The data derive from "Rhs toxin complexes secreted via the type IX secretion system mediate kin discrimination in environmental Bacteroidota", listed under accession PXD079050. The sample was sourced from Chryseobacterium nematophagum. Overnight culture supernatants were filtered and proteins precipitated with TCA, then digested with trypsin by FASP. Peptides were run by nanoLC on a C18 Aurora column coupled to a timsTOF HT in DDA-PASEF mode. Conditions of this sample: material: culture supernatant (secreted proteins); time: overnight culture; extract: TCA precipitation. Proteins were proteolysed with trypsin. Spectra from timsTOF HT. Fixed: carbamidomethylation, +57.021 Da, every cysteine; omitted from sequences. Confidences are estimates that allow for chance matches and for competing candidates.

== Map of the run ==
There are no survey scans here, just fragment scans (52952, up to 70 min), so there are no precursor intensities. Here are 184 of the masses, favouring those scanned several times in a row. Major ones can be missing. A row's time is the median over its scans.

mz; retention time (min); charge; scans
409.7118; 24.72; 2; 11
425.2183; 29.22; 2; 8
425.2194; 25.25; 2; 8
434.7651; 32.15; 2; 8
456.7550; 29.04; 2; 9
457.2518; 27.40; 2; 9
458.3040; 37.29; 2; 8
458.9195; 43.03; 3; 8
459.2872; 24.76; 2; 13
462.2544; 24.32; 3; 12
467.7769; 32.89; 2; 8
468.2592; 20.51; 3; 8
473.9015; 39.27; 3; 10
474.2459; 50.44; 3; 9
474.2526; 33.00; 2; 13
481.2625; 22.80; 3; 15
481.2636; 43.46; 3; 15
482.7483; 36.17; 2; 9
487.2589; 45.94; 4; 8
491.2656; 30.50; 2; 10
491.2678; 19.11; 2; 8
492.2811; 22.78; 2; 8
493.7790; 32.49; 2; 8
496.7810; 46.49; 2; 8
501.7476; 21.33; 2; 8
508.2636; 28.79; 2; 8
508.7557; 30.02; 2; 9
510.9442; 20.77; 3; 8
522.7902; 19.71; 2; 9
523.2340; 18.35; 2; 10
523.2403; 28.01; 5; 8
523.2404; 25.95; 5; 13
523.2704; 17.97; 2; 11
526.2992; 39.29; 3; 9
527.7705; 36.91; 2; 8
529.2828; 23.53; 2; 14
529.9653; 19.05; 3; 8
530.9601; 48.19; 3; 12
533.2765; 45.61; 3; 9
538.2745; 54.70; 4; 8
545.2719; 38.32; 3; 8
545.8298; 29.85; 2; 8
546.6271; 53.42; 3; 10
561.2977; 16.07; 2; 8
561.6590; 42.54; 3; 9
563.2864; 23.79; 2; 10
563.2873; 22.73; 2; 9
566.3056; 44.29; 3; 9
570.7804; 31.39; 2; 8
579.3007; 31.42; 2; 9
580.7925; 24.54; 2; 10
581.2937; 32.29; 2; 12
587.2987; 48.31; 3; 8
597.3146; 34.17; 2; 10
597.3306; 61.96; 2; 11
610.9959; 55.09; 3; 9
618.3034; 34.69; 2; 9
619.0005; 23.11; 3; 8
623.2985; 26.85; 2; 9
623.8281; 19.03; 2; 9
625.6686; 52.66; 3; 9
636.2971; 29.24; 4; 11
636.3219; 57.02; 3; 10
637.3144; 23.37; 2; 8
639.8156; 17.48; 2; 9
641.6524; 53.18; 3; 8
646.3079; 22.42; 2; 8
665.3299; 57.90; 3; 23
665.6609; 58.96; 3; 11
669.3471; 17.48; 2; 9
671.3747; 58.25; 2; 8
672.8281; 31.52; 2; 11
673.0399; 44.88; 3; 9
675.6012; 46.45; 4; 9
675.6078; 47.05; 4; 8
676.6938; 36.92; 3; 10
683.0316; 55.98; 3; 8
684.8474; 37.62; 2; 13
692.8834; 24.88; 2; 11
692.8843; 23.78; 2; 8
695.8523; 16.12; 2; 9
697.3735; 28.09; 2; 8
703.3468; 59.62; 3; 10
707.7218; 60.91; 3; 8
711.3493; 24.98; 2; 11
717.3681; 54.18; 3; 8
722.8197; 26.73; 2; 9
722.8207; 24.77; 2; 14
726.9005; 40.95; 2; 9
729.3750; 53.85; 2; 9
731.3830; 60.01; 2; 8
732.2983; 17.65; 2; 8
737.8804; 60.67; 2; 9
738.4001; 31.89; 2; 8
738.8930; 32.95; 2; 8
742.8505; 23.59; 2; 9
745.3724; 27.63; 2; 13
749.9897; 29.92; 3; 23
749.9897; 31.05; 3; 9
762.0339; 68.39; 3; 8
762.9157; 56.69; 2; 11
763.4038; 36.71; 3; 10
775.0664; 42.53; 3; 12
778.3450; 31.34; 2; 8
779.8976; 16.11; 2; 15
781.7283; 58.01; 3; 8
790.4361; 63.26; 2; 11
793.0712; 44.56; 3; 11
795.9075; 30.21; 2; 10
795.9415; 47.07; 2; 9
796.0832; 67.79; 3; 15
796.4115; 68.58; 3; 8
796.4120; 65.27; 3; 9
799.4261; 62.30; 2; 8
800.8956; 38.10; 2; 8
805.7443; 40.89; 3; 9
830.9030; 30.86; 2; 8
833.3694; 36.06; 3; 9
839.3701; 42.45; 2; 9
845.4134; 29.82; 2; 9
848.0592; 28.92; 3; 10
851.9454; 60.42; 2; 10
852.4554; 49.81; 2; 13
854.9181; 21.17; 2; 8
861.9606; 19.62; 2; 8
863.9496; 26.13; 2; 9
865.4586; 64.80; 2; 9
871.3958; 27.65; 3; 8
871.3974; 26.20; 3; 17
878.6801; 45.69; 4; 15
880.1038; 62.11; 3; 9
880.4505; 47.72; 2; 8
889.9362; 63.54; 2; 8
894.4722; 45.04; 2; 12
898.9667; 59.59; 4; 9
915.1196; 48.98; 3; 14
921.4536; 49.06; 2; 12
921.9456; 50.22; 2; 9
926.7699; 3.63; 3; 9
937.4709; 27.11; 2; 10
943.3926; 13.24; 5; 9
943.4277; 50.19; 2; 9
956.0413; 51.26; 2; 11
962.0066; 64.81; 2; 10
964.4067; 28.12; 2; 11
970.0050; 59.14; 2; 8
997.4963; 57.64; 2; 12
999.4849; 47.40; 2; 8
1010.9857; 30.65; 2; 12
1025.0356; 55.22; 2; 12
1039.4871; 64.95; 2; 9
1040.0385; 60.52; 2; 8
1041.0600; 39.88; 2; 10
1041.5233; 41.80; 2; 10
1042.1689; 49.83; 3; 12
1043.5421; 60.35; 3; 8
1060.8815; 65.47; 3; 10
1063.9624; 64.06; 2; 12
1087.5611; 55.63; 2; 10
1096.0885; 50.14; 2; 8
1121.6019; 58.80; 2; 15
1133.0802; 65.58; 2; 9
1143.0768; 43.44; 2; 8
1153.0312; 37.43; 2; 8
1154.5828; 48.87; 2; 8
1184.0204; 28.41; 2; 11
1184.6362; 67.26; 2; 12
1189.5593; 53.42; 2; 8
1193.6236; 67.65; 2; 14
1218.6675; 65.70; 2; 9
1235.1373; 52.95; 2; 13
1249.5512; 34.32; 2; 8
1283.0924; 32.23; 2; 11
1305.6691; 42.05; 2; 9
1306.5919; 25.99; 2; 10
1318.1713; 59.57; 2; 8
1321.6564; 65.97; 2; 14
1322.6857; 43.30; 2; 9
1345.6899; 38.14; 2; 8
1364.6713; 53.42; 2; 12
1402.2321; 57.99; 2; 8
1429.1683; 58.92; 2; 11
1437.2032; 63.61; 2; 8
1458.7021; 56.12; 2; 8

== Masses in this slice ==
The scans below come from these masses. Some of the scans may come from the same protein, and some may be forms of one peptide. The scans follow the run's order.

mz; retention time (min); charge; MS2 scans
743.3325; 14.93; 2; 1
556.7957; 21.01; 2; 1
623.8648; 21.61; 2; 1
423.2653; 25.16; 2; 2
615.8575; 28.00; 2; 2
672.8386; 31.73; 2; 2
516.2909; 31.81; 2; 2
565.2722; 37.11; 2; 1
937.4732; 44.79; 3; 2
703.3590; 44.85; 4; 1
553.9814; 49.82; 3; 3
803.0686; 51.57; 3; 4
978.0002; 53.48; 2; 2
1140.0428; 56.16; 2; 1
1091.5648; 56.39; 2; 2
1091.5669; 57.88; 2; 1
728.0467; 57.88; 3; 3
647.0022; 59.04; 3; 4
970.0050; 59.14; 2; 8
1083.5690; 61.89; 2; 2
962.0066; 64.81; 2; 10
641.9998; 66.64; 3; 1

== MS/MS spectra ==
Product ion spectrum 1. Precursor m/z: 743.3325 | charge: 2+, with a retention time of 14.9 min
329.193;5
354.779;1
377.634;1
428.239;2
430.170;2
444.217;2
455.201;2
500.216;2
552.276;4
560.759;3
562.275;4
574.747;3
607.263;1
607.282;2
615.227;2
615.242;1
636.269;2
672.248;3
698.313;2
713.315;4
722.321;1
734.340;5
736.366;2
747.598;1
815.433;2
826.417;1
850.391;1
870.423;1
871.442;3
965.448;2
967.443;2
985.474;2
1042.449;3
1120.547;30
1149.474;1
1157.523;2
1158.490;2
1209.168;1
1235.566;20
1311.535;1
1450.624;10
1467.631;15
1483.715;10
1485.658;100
Sequence: SYN[Deamidated]NRDKTESDR
ID confidence: tentative
From: Insulinase family protein (D1632_06190, A0A3M7L9I9), if the peptide is right
Peak labels:
607.26: y5
636.27: b5
734.34: prec-H2O^2+
850.39: y7
1120.55: y9
1235.57: y10
1311.54: b11
1485.66: prec

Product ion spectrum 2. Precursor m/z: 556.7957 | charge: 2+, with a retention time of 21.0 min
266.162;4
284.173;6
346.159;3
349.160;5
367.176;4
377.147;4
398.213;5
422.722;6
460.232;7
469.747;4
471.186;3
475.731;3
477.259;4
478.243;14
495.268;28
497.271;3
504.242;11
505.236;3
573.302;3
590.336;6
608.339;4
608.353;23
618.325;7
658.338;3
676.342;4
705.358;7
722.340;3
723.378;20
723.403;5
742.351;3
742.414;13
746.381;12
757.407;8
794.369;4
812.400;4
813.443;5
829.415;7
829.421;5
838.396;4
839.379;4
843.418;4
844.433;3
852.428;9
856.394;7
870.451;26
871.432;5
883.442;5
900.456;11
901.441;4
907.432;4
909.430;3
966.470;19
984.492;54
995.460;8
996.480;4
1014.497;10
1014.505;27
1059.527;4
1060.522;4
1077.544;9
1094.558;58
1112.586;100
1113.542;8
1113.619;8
Sequence: KNFDLPNHK
ID confidence: firm
From: Insulinase family protein (D1632_06190, A0A3M7L9I9)
Peak labels:
266.16: y2-H2O
284.17: y2
349.16: internal-PNH
377.15: internal-NFD
398.21: y3
477.26: y4-H2O
478.24: y4-NH3
495.27: y4
505.24: b4
608.35: y5
618.33: b5
723.38: y6
812.40: b7-NH3
829.42: b7
852.43: y7-H2O
870.45: y7
966.47: b8
984.49: y8
1112.59: prec

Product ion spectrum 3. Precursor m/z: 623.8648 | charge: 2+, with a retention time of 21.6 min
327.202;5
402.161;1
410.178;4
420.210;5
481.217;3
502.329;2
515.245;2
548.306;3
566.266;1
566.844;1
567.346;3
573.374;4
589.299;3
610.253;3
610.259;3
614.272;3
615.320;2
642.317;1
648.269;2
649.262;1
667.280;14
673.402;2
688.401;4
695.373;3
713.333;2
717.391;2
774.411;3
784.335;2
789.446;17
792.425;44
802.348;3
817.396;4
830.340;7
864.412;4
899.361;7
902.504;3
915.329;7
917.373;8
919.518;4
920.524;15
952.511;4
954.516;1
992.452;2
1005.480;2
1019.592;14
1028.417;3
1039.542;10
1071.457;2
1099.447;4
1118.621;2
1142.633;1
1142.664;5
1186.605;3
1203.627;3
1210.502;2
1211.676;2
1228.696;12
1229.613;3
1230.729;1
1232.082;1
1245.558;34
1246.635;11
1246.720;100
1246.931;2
Sequence: NLVKPFKSEGK
ID confidence: firm
From: Insulinase family protein (D1632_06190, A0A3M7L9I9)
Peak labels:
327.20: b3
420.21: y4
548.31: y5
566.84: y10^2+
589.30: internal-PFKSE
695.37: y6
774.41: y7-H2O
792.43: y7
902.50: y8-H2O
920.52: y8
1019.59: y9
1246.72: prec

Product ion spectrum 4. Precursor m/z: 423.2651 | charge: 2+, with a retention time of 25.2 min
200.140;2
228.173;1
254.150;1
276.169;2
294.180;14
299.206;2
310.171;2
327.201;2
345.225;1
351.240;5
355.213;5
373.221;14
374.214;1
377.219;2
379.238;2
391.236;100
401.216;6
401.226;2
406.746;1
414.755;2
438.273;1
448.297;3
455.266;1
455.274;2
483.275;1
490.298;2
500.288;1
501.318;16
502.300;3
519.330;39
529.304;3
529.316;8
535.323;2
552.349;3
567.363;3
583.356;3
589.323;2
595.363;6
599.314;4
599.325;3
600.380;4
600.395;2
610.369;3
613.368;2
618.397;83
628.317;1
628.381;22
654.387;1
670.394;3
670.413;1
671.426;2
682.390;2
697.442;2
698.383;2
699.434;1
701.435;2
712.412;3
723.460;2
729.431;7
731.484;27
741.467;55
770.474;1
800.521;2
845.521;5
Compared with scan 3, the neutral mass is about 401.20 Da lighter. The peaks in common include that scan's b3. Shifted by that mass: that scan's y6 to 294.18 (y2 here), y7 to 391.24 (y3 here), y8 to 519.33 (y4 here), y9 to 618.40 (y5 here).
Sequence: NLVKPFK
ID confidence: firm
From: Insulinase family protein (D1632_06190, A0A3M7L9I9)
Peak labels:
200.14: a2
276.17: y2-H2O
294.18: y2
299.21: a3
310.17: b3-NH3
327.20: b3
373.22: y3-H2O
374.21: y3-NH3
391.24: y3
414.76: prec-NH3^2+
438.27: b4-NH3
501.32: y4-H2O
502.30: y4-NH3
519.33: y4
535.32: b5-NH3
552.35: b5
618.40: y5
682.39: b6-NH3
731.48: y6
845.52: prec

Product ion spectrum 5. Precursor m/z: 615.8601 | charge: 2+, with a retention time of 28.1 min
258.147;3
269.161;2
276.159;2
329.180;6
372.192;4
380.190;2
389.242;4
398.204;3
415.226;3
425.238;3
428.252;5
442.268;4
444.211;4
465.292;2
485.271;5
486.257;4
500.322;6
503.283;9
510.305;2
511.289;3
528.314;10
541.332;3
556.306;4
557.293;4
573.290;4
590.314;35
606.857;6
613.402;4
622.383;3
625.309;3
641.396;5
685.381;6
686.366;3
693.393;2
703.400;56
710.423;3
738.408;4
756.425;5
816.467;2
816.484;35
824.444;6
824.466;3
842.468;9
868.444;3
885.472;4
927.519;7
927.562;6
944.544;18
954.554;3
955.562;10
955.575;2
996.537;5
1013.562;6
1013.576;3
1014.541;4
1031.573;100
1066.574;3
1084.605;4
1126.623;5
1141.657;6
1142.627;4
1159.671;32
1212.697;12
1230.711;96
Sequence: AKSQILSNLEK
ID confidence: firm
From: Insulinase family protein (D1632_06190, A0A3M7L9I9)
Peak labels:
258.15: y2-H2O
269.16: b3-H2O
276.16: y2
329.18: internal-SQI
389.24: y3
398.20: b4-NH3
415.23: b4
428.25: internal-ILSN
442.27: internal-SQIL
444.21: internal-SNLE
485.27: y4-H2O
486.26: y4-NH3
500.32: a5
503.28: y4
510.31: b5-H2O
511.29: b5-NH3
528.31: b5
573.29: y5-NH3
590.31: y5
606.86: prec-H2O^2+
613.40: a6
641.40: b6
685.38: y6-H2O
686.37: y6-NH3
703.40: y6
710.42: b7-H2O
816.48: y7
824.47: b8-H2O
842.47: b8
927.52: y8-NH3
927.56: a9
944.54: y8
955.56: b9
1013.56: y9-H2O
1014.54: y9-NH3
1031.57: y9
1066.57: b10-H2O
1084.61: b10
1141.66: y10-H2O
1142.63: y10-NH3
1159.67: y10
1230.71: prec

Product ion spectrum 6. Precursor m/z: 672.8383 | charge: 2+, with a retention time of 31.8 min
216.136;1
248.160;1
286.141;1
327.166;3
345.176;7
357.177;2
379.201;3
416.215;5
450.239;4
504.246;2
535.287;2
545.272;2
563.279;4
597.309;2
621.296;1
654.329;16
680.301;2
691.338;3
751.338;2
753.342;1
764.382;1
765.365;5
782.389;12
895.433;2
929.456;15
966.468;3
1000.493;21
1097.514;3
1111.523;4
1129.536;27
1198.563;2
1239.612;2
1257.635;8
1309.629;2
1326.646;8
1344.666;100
Sequence: SKEAFQGFAMTK
ID confidence: firm
From: Insulinase family protein (D1632_06190, A0A3M7L9I9)
Peak labels:
216.14: b2
248.16: y2
327.17: b3-H2O
345.18: b3
379.20: y3
416.22: b4
450.24: y4
535.29: a5
545.27: b5-H2O
563.28: b5
597.31: y5
654.33: y6
691.34: b6
764.38: y7-H2O
765.37: y7-NH3
782.39: y7
895.43: b8
929.46: y8
966.47: b9
1000.49: y9
1097.51: b10
1111.52: y10-H2O
1129.54: y10
1198.56: b11
1239.61: y11-H2O
1257.64: y11
1344.67: prec

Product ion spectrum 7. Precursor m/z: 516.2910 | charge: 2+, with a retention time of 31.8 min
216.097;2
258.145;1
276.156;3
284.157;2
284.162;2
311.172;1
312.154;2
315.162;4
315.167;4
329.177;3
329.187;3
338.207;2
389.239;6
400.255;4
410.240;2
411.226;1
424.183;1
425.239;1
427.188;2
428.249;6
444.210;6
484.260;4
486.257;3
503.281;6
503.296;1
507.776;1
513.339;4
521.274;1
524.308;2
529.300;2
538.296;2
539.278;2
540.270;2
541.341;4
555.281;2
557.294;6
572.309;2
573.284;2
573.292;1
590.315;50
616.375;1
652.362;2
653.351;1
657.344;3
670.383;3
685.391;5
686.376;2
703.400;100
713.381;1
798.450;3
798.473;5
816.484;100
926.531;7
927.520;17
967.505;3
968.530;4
Against scan 5, the neutral mass is about 199.14 Da lighter. Recurring here: that scan's y2, y3, y4, y5, y6 and y7. Shifted by that mass: scan 5's b5 to 329.18 (b3 here).
Sequence: SQILSNLEK
ID confidence: firm
From: Insulinase family protein (D1632_06190, A0A3M7L9I9)
Peak labels:
216.10: b2
258.15: y2-H2O
276.16: y2
311.17: b3-H2O
312.15: b3-NH3
315.17: internal-LSN
329.18: b3
389.24: y3
425.24: b4-NH3
428.25: internal-ILSN
444.21: internal-SNLE
486.26: y4-NH3
503.28: y4
507.78: prec-NH3^2+
529.30: b5
572.31: y5-H2O
573.28: y5-NH3
590.32: y5
685.39: y6-H2O
686.38: y6-NH3
703.40: y6
798.47: y7-H2O
816.48: y7
926.53: y8-H2O
927.52: y8-NH3

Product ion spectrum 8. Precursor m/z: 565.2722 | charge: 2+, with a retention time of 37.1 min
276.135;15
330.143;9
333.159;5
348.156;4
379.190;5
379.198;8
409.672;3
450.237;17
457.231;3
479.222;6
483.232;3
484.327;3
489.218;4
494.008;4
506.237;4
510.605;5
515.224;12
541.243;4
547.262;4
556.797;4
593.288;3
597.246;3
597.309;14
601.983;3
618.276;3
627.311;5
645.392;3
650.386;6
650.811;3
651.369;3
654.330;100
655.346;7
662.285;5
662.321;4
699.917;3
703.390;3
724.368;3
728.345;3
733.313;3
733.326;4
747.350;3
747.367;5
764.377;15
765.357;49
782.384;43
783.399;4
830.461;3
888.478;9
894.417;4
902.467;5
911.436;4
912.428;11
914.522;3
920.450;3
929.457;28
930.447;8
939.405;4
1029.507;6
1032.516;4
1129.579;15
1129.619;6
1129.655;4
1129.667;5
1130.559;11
Relative to scan 6, this peptide measures about 215.13 Da lighter. Shared peaks include scan 6's y3, y4, y5, y6, y7 and y8. Shifted by that mass: that scan's b5 to 348.16 (b3 here).
Sequence: EAFQGFAMTK
ID confidence: firm
From: Insulinase family protein (D1632_06190, A0A3M7L9I9)
Peak labels:
276.14: internal-FQ
330.14: b3-H2O
333.16: internal-FQG
348.16: b3
379.20: y3
450.24: y4
515.22: b5-H2O
597.31: y5
654.33: y6
733.33: b7-H2O
764.38: y7-H2O
765.36: y7-NH3
782.38: y7
912.43: y8-NH3
929.46: y8

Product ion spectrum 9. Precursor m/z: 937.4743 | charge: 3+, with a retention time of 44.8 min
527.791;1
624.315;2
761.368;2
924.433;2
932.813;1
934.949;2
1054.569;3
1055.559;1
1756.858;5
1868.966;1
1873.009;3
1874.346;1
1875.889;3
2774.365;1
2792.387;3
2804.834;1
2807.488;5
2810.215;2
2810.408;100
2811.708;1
Sequence: LRELINSNNPPFTFGSVYHGGTYAR
ID confidence: tentative
From: Insulinase family protein (D1632_06190, A0A3M7L9I9), if the peptide is right
Peak labels:
527.79: b9^2+
624.32: y6
761.37: y7
924.43: y8
1054.57: b9
1756.86: y16
1868.97: b17-H2O
2810.41: prec

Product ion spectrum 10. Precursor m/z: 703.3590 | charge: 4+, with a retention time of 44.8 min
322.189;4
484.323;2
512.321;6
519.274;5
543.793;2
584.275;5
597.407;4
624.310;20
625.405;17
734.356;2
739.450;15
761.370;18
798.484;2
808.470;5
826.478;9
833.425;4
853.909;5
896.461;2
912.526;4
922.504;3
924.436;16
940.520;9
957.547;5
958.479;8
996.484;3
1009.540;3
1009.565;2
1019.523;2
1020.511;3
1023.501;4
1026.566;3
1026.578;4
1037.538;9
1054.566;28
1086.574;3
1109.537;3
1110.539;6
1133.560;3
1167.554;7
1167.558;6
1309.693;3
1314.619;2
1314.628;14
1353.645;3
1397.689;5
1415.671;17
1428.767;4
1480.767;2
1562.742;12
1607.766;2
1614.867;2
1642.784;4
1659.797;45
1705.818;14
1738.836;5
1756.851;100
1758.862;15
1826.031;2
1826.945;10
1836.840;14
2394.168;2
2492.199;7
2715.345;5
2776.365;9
Sequence: LRELINSNNPPFTFGSVYHGGTYAR
ID confidence: firm
From: Insulinase family protein (D1632_06190, A0A3M7L9I9)
Peak labels:
484.32: a4
512.32: b4
519.27: b9-NH3^2+
584.28: y11^2+
597.41: a5
624.31: y6
625.41: b5
739.45: b6
761.37: y7
798.48: a7
808.47: b7-H2O
826.48: b7
912.53: a8
922.50: b8-H2O
924.44: y8
940.52: b8
1023.50: y9
1026.57: a9
1037.54: b9-NH3
1054.57: b9
1110.54: y10
1167.55: y11
1314.62: y12
1415.67: y13
1562.74: y14
1642.78: y15-NH3
1659.80: y15
1738.84: y16-H2O
1756.85: y16
2394.17: y22-H2O

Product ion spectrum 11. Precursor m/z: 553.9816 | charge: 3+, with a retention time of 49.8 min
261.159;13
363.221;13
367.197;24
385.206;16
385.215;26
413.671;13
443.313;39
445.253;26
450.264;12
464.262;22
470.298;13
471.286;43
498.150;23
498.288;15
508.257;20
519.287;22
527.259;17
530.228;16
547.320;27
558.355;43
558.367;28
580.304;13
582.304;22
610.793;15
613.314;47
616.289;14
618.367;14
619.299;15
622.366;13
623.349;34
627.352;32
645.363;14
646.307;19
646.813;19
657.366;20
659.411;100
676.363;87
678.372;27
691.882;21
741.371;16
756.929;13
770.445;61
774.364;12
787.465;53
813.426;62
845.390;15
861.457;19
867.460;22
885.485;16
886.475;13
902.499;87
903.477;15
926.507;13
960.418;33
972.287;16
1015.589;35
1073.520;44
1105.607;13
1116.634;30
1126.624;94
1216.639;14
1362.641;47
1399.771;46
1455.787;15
Sequence: FLPSVTLDQTNAIIK
ID confidence: firm
From: Insulinase family protein (D1632_06190, A0A3M7L9I9)
Peak labels:
261.16: b2
385.21: internal-PSVT
445.25: b4
558.36: y5
627.35: b6-H2O
645.36: b6
659.41: y6
691.88: y13-NH3^2+
756.93: y14^2+
770.45: y7-NH3
787.47: y7
885.49: y8-NH3
902.50: y8
1015.59: y9
1116.63: y10
1216.64: b11
1399.77: y13

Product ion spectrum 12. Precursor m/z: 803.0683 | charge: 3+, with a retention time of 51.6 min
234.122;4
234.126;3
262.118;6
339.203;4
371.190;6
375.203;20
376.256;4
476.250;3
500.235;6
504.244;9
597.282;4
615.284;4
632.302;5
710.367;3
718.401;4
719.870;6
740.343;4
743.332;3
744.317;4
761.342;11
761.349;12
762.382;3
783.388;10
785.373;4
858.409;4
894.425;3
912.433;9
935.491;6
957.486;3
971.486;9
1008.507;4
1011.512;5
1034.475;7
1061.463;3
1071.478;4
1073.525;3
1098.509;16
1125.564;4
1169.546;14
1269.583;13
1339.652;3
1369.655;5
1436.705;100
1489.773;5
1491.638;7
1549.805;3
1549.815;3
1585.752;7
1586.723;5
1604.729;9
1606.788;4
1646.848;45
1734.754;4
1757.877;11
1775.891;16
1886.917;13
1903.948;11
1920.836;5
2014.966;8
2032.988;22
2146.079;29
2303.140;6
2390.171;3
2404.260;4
Sequence: NFLEQEPIPGIAWEYEDTKK
ID confidence: firm
From: Insulinase family protein (D1632_06190, A0A3M7L9I9)
Peak labels:
234.13: a2
262.12: b2
339.20: internal-PGIA
371.19: internal-LEQ
375.20: b3
376.26: y3
476.25: a4
500.24: internal-LEQE
504.24: b4
615.28: b5-NH3
632.30: b5
743.33: b6-H2O
744.32: b6-NH3
761.35: b6
783.39: y6
858.41: b7
894.43: y7-H2O
912.43: y7
971.49: b8
1098.51: y8
1125.56: b10
1169.55: y9
1339.65: y11
1436.71: y12
1549.81: y13
1606.79: b14-H2O
1646.85: y14
1757.88: y15-H2O
1775.89: y15
1886.92: y16-NH3
1903.95: y16
2014.97: y17-H2O
2032.99: y17
2146.08: y18

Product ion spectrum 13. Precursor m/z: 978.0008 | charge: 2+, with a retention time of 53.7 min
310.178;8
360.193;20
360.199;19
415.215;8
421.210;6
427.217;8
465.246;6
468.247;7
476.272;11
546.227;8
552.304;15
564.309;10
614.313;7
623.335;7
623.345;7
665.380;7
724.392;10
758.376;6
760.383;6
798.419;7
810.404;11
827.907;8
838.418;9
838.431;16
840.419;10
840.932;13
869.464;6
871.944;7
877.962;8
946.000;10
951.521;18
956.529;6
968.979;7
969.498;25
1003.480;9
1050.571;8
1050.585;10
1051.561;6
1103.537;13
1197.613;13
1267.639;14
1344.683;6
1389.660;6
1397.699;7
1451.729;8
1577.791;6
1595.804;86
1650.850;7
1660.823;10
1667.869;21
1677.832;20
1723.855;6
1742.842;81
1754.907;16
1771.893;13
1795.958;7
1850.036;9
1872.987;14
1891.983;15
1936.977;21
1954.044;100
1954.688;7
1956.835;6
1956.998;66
Sequence: VIM[Oxidation]PTEAM[Oxidation]VLNTFESIK
ID confidence: firm
From: Insulinase family protein (D1632_06190, A0A3M7L9I9)
Peak labels:
360.19: b3
476.27: y4
546.23: internal-PTEAM[Oxidation]
623.34: y5
623.35: b6-CH4SO
724.39: y6
758.38: b7
838.43: y7
946.00: prec-CH4SO^2+
951.52: y8
968.98: prec-H2O^2+
969.50: prec-NH3^2+
1050.59: y9
1197.61: y10
1397.70: y12
1577.79: y14-H2O
1595.80: y14
1742.84: y15

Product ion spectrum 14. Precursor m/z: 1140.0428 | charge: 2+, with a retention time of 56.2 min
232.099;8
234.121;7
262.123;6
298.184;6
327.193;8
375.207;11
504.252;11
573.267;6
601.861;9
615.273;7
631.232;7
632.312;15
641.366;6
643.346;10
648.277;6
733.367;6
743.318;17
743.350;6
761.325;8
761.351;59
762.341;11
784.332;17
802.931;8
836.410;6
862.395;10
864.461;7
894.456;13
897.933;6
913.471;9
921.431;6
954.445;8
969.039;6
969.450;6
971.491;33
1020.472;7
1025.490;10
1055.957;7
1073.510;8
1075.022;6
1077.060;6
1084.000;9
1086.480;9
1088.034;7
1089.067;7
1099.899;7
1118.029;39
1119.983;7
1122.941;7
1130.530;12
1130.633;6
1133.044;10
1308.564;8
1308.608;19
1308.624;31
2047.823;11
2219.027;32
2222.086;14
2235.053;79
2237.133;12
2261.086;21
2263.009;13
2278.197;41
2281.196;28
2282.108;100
Compared with scan 12, this peptide measures about 128.11 Da lighter. Shared peaks include that scan's b2, b3, b4, b5, b6 and b8. Shifted by that mass: scan 12's y7 to 784.33 (y6 here), y12 to 1308.61 (y11 here).
Sequence: NFLEQEPIPGIAWEYEDTK
ID confidence: good
From: Insulinase family protein (D1632_06190, A0A3M7L9I9)
Peak labels:
234.12: a2
262.12: b2
375.21: b3
504.25: b4
615.27: b5-NH3
632.31: b5
743.35: b6-H2O
761.35: b6
784.33: y6
954.45: b8-NH3
971.49: b8
1308.61: y11

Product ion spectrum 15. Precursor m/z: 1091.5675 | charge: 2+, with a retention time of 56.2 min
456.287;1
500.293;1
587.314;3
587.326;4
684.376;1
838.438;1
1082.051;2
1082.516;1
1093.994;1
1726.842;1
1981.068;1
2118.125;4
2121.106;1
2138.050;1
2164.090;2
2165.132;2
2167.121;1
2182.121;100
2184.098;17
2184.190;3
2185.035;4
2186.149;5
Sequence: DKVIMPTEAM[Oxidation]VLNTFESIK
ID confidence: tentative
From: Insulinase family protein (D1632_06190, A0A3M7L9I9), if the peptide is right
Peak labels:
456.29: b4
587.33: b5
684.38: b6
838.44: y7
1726.84: y15
2182.12: prec

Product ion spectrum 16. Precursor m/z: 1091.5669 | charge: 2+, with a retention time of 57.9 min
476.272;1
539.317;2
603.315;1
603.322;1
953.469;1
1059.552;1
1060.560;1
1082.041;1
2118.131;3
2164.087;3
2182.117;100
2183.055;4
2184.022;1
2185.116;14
Sequence: DKVIM[Oxidation]PTEAMVLNTFESIK
ID confidence: tentative
From: Insulinase family protein (D1632_06190, A0A3M7L9I9), if the peptide is right
Peak labels:
476.27: y4
539.32: b5-CH4SO
603.32: b5
953.47: b17-NH3^2+
2182.12: prec

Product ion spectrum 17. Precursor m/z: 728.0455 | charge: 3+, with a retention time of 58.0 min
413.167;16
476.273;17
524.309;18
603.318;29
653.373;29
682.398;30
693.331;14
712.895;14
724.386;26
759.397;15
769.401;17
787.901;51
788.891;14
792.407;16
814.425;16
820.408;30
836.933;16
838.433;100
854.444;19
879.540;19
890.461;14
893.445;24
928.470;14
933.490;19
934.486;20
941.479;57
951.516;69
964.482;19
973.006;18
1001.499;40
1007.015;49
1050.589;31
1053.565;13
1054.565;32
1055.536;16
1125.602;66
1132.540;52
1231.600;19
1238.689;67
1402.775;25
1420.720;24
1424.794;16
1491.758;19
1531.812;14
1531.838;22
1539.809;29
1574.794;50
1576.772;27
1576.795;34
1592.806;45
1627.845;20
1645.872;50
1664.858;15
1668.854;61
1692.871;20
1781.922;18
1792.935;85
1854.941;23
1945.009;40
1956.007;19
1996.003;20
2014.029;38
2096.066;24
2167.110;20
Against scan 13, the neutral mass is about 227.13 Da heavier. Shared peaks include scan 13's y4, y6, y7, y8 and y9.
Sequence: DKVIM[Oxidation]PTEAMVLNTFESIK
ID confidence: good
From: Insulinase family protein (D1632_06190, A0A3M7L9I9)
Peak labels:
476.27: y4
603.32: b5
724.39: y6
838.43: y7
934.49: y8-NH3
951.52: y8
1001.50: b9
1050.59: y9
1132.54: b10
1231.60: b11

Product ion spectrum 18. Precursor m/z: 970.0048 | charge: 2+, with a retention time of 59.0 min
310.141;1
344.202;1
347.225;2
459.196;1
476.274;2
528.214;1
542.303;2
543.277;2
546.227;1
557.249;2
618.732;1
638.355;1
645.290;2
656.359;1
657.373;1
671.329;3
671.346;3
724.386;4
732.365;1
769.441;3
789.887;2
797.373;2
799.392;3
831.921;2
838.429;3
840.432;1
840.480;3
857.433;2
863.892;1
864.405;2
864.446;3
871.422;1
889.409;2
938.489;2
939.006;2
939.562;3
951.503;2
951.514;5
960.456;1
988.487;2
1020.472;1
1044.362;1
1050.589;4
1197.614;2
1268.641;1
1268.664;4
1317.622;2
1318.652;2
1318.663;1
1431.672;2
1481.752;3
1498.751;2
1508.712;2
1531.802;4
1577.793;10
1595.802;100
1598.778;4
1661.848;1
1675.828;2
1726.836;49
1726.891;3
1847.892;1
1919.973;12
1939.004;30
Relative to scan 13, the neutral mass is about 15.99 Da lighter. Recurring here: scan 13's y4, y6, y7, y8, y9, y10 and y14. Shifted by that mass: that scan's b3 to 344.20, y15 to 1726.84.
Sequence: VIMPTEAM[Oxidation]VLNTFESIK
ID confidence: firm
From: Insulinase family protein (D1632_06190, A0A3M7L9I9)
Peak labels:
344.20: b3
347.23: y3
476.27: y4
542.30: b5
546.23: internal-PTEAM[Oxidation]
645.29: internal-PTEAM[Oxidation]V
671.35: b6
724.39: y6
789.89: y14-NH3^2+
838.43: y7
871.42: b8-H2O
889.41: b8
951.51: y8
988.49: b9
1050.59: y9
1197.61: y10
1268.66: y11
1498.75: y13
1531.80: y14-CH4SO
1577.79: y14-H2O
1595.80: y14
1726.84: y15
1939.00: prec

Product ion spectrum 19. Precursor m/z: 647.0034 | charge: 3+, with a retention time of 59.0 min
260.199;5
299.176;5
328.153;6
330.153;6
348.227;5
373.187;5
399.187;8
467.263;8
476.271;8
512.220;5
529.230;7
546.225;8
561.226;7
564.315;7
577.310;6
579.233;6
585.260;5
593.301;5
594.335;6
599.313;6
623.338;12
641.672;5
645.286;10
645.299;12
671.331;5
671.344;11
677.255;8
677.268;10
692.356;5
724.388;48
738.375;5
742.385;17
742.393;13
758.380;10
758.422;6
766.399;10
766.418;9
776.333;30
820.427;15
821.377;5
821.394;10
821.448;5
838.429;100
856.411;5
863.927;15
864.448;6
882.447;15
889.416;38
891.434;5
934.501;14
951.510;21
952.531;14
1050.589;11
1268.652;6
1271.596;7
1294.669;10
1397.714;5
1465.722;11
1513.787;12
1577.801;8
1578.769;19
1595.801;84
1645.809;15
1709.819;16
Same neutral mass as scan 18, at another charge and at about the same time. Shared peaks include that scan's b8, y4, y6, y7, y8, y9, y11 and y14.
Sequence: VIMPTEAM[Oxidation]VLNTFESIK
ID confidence: firm
From: Insulinase family protein (D1632_06190, A0A3M7L9I9)
Peak labels:
260.20: y2
328.15: internal-PTE
399.19: internal-PTEA
467.26: y8-H2O^2+
476.27: y4
546.23: internal-PTEAM[Oxidation]
599.31: y10^2+
623.34: y5
671.34: b6
724.39: y6
742.39: b7
820.43: y7-H2O
821.39: y7-NH3
838.43: y7
863.93: y15^2+
889.42: b8
934.50: y8-NH3
951.51: y8
1050.59: y9
1268.65: y11
1397.71: y12
1577.80: y14-H2O
1578.77: y14-NH3
1595.80: y14
1709.82: y15-NH3

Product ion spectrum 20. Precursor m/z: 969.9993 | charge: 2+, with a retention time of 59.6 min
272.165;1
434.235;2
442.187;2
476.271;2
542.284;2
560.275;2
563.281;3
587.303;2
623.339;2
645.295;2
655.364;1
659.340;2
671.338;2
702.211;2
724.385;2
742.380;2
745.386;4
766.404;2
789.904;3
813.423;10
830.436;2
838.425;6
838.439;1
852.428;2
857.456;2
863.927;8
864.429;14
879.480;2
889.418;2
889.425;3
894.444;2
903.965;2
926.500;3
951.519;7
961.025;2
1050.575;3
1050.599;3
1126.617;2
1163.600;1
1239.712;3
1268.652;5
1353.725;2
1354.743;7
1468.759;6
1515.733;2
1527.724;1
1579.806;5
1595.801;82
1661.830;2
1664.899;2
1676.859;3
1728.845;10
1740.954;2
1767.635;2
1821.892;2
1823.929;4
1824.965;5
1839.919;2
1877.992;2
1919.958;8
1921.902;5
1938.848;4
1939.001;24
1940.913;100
Same neutral mass as scan 19, at another charge. The peaks in common include that scan's y5, y6, y7, y8, y9, y11, y14 and y15^2+.
Sequence: VIMPTEAM[Oxidation]VLNTFESIK
ID confidence: firm
From: Insulinase family protein (D1632_06190, A0A3M7L9I9)
Peak labels:
476.27: y4
623.34: y5
645.30: internal-PTEAM[Oxidation]V
671.34: b6
724.39: y6
742.38: b7
789.90: y14-NH3^2+
838.43: y7
863.93: y15^2+
864.43: y15^2+ 13C
889.42: b8
951.52: y8
1050.58: y9
1268.65: y11
1595.80: y14
1821.89: y16-H2O
1839.92: y16

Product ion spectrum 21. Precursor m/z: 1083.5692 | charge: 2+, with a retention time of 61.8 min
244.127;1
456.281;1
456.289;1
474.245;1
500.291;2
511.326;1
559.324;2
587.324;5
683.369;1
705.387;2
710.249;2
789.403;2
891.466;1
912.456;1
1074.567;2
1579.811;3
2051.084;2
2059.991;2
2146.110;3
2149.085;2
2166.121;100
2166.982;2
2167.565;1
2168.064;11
Sequence: DKVIMPTEAMVLNTFESIK
ID confidence: good
From: Insulinase family protein (D1632_06190, A0A3M7L9I9)
Peak labels:
244.13: b2
456.28: b4
559.32: a5
587.32: b5
912.46: y16^2+
1074.57: prec-H2O^2+
1579.81: y14
2051.08: y18
2166.12: prec

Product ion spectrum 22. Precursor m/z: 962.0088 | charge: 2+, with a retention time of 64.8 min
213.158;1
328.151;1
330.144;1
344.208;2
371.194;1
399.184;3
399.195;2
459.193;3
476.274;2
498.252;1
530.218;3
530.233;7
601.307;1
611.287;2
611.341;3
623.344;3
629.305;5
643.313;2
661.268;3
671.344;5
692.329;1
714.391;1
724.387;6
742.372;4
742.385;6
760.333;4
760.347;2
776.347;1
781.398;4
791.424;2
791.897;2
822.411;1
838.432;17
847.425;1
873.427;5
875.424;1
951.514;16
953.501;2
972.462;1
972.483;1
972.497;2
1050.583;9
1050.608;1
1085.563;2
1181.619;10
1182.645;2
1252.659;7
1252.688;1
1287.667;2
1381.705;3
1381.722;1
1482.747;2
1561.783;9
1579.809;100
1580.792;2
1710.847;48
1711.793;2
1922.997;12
Relative to scan 20, the neutral mass is about 15.98 Da lighter. The peaks in common include that scan's b6, b7, y4, y5, y6, y7, y8 and y9. Moved by the same mass: that scan's b8 to 873.43, y11 to 1252.66, y14 to 1579.81.
Sequence: VIMPTEAMVLNTFESIK
ID confidence: firm
From: Insulinase family protein (D1632_06190, A0A3M7L9I9)
Peak labels:
213.16: b2
328.15: internal-PTE
459.19: internal-MPTE
476.27: y4
623.34: y5
671.34: b6
724.39: y6
742.39: b7
781.40: y14-H2O^2+
838.43: y7
847.43: y15-NH3^2+
873.43: b8
951.51: y8
953.50: prec-NH3^2+
972.48: b9
1050.58: y9
1085.56: b10
1181.62: y10
1252.66: y11
1381.71: y12
1482.75: y13
1561.78: y14-H2O
1579.81: y14
1710.85: y15
1923.00: prec

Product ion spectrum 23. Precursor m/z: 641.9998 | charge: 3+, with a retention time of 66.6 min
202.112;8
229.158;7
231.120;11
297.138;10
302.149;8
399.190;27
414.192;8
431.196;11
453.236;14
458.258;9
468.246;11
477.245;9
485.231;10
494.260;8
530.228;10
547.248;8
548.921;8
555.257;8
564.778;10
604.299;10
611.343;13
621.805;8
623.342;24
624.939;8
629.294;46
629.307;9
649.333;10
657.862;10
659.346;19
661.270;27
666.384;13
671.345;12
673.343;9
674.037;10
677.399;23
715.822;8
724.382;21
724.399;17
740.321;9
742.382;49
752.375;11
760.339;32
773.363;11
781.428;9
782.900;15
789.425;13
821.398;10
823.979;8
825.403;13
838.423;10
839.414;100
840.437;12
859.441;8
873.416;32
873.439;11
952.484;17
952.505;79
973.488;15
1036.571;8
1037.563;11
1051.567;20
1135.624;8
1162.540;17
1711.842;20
Against scan 22, this peptide measures about 0.97 Da heavier. The peaks in common include scan 22's b6, b7, b8, y5 and y6. Moved by the same mass: that scan's y7 to 839.41, y8 to 952.51, y9 to 1051.57, y15 to 1711.84.
Sequence: VIMPTEAMVLN[Deamidated]TFESIK
ID confidence: firm
From: Insulinase family protein (D1632_06190, A0A3M7L9I9)
Peak labels:
399.19: internal-PTEA
431.20: internal-EAMV
458.26: y4-H2O
468.25: y8-NH3^2+
530.23: internal-PTEAM
623.34: y5
629.29: internal-PTEAMV
671.35: b6
724.38: y6
742.38: b7
821.40: y7-H2O
839.41: y7
873.42: b8
952.51: y8
1051.57: y9
1711.84: y15

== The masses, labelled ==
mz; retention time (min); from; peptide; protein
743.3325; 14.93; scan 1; SYN[Deamidated]NRDKTESDR (uncertain); Insulinase family protein (A0A3M7L9I9), if the peptide is right
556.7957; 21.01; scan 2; KNFDLPNHK; Insulinase family protein (A0A3M7L9I9)
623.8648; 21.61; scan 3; NLVKPFKSEGK; Insulinase family protein (A0A3M7L9I9)
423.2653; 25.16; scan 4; NLVKPFK; Insulinase family protein (A0A3M7L9I9)
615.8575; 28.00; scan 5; AKSQILSNLEK; Insulinase family protein (A0A3M7L9I9)
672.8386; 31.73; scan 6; SKEAFQGFAMTK; Insulinase family protein (A0A3M7L9I9)
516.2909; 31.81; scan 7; SQILSNLEK; Insulinase family protein (A0A3M7L9I9)
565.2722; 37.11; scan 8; EAFQGFAMTK; Insulinase family protein (A0A3M7L9I9)
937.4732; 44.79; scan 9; LRELINSNNPPFTFGSVYHGGTYAR (uncertain); Insulinase family protein (A0A3M7L9I9), if the peptide is right
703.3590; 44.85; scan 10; LRELINSNNPPFTFGSVYHGGTYAR; Insulinase family protein (A0A3M7L9I9)
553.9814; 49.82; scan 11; FLPSVTLDQTNAIIK; Insulinase family protein (A0A3M7L9I9)
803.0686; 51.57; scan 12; NFLEQEPIPGIAWEYEDTKK; Insulinase family protein (A0A3M7L9I9)
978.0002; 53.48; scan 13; VIM[Oxidation]PTEAM[Oxidation]VLNTFESIK; Insulinase family protein (A0A3M7L9I9)
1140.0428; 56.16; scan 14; NFLEQEPIPGIAWEYEDTK; Insulinase family protein (A0A3M7L9I9)
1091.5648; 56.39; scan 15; DKVIMPTEAM[Oxidation]VLNTFESIK (uncertain); Insulinase family protein (A0A3M7L9I9), if the peptide is right
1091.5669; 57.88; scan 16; DKVIM[Oxidation]PTEAMVLNTFESIK (uncertain); Insulinase family protein (A0A3M7L9I9), if the peptide is right
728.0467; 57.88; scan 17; DKVIM[Oxidation]PTEAMVLNTFESIK; Insulinase family protein (A0A3M7L9I9)
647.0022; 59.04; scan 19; VIMPTEAM[Oxidation]VLNTFESIK; Insulinase family protein (A0A3M7L9I9)
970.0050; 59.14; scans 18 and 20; VIMPTEAM[Oxidation]VLNTFESIK; Insulinase family protein (A0A3M7L9I9)
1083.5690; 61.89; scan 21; DKVIMPTEAMVLNTFESIK; Insulinase family protein (A0A3M7L9I9)
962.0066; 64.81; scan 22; VIMPTEAMVLNTFESIK; Insulinase family protein (A0A3M7L9I9)
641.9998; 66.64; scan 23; VIMPTEAMVLN[Deamidated]TFESIK; Insulinase family protein (A0A3M7L9I9)

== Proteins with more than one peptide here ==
- Scans 2, 3, 4, 5, 6, 7, 8, 10, 11, 12, 13, 14, 17, 18, 19, 20, 21, 22 and 23: 13 peptides of Insulinase family protein (D1632_06190, A0A3M7L9I9). These scans cover residues 253-261, 314-350, 381-391, 411-445, 463-481 and 496-506 of its 952 residues. Scans 1, 9, 15 and 16 may belong here too.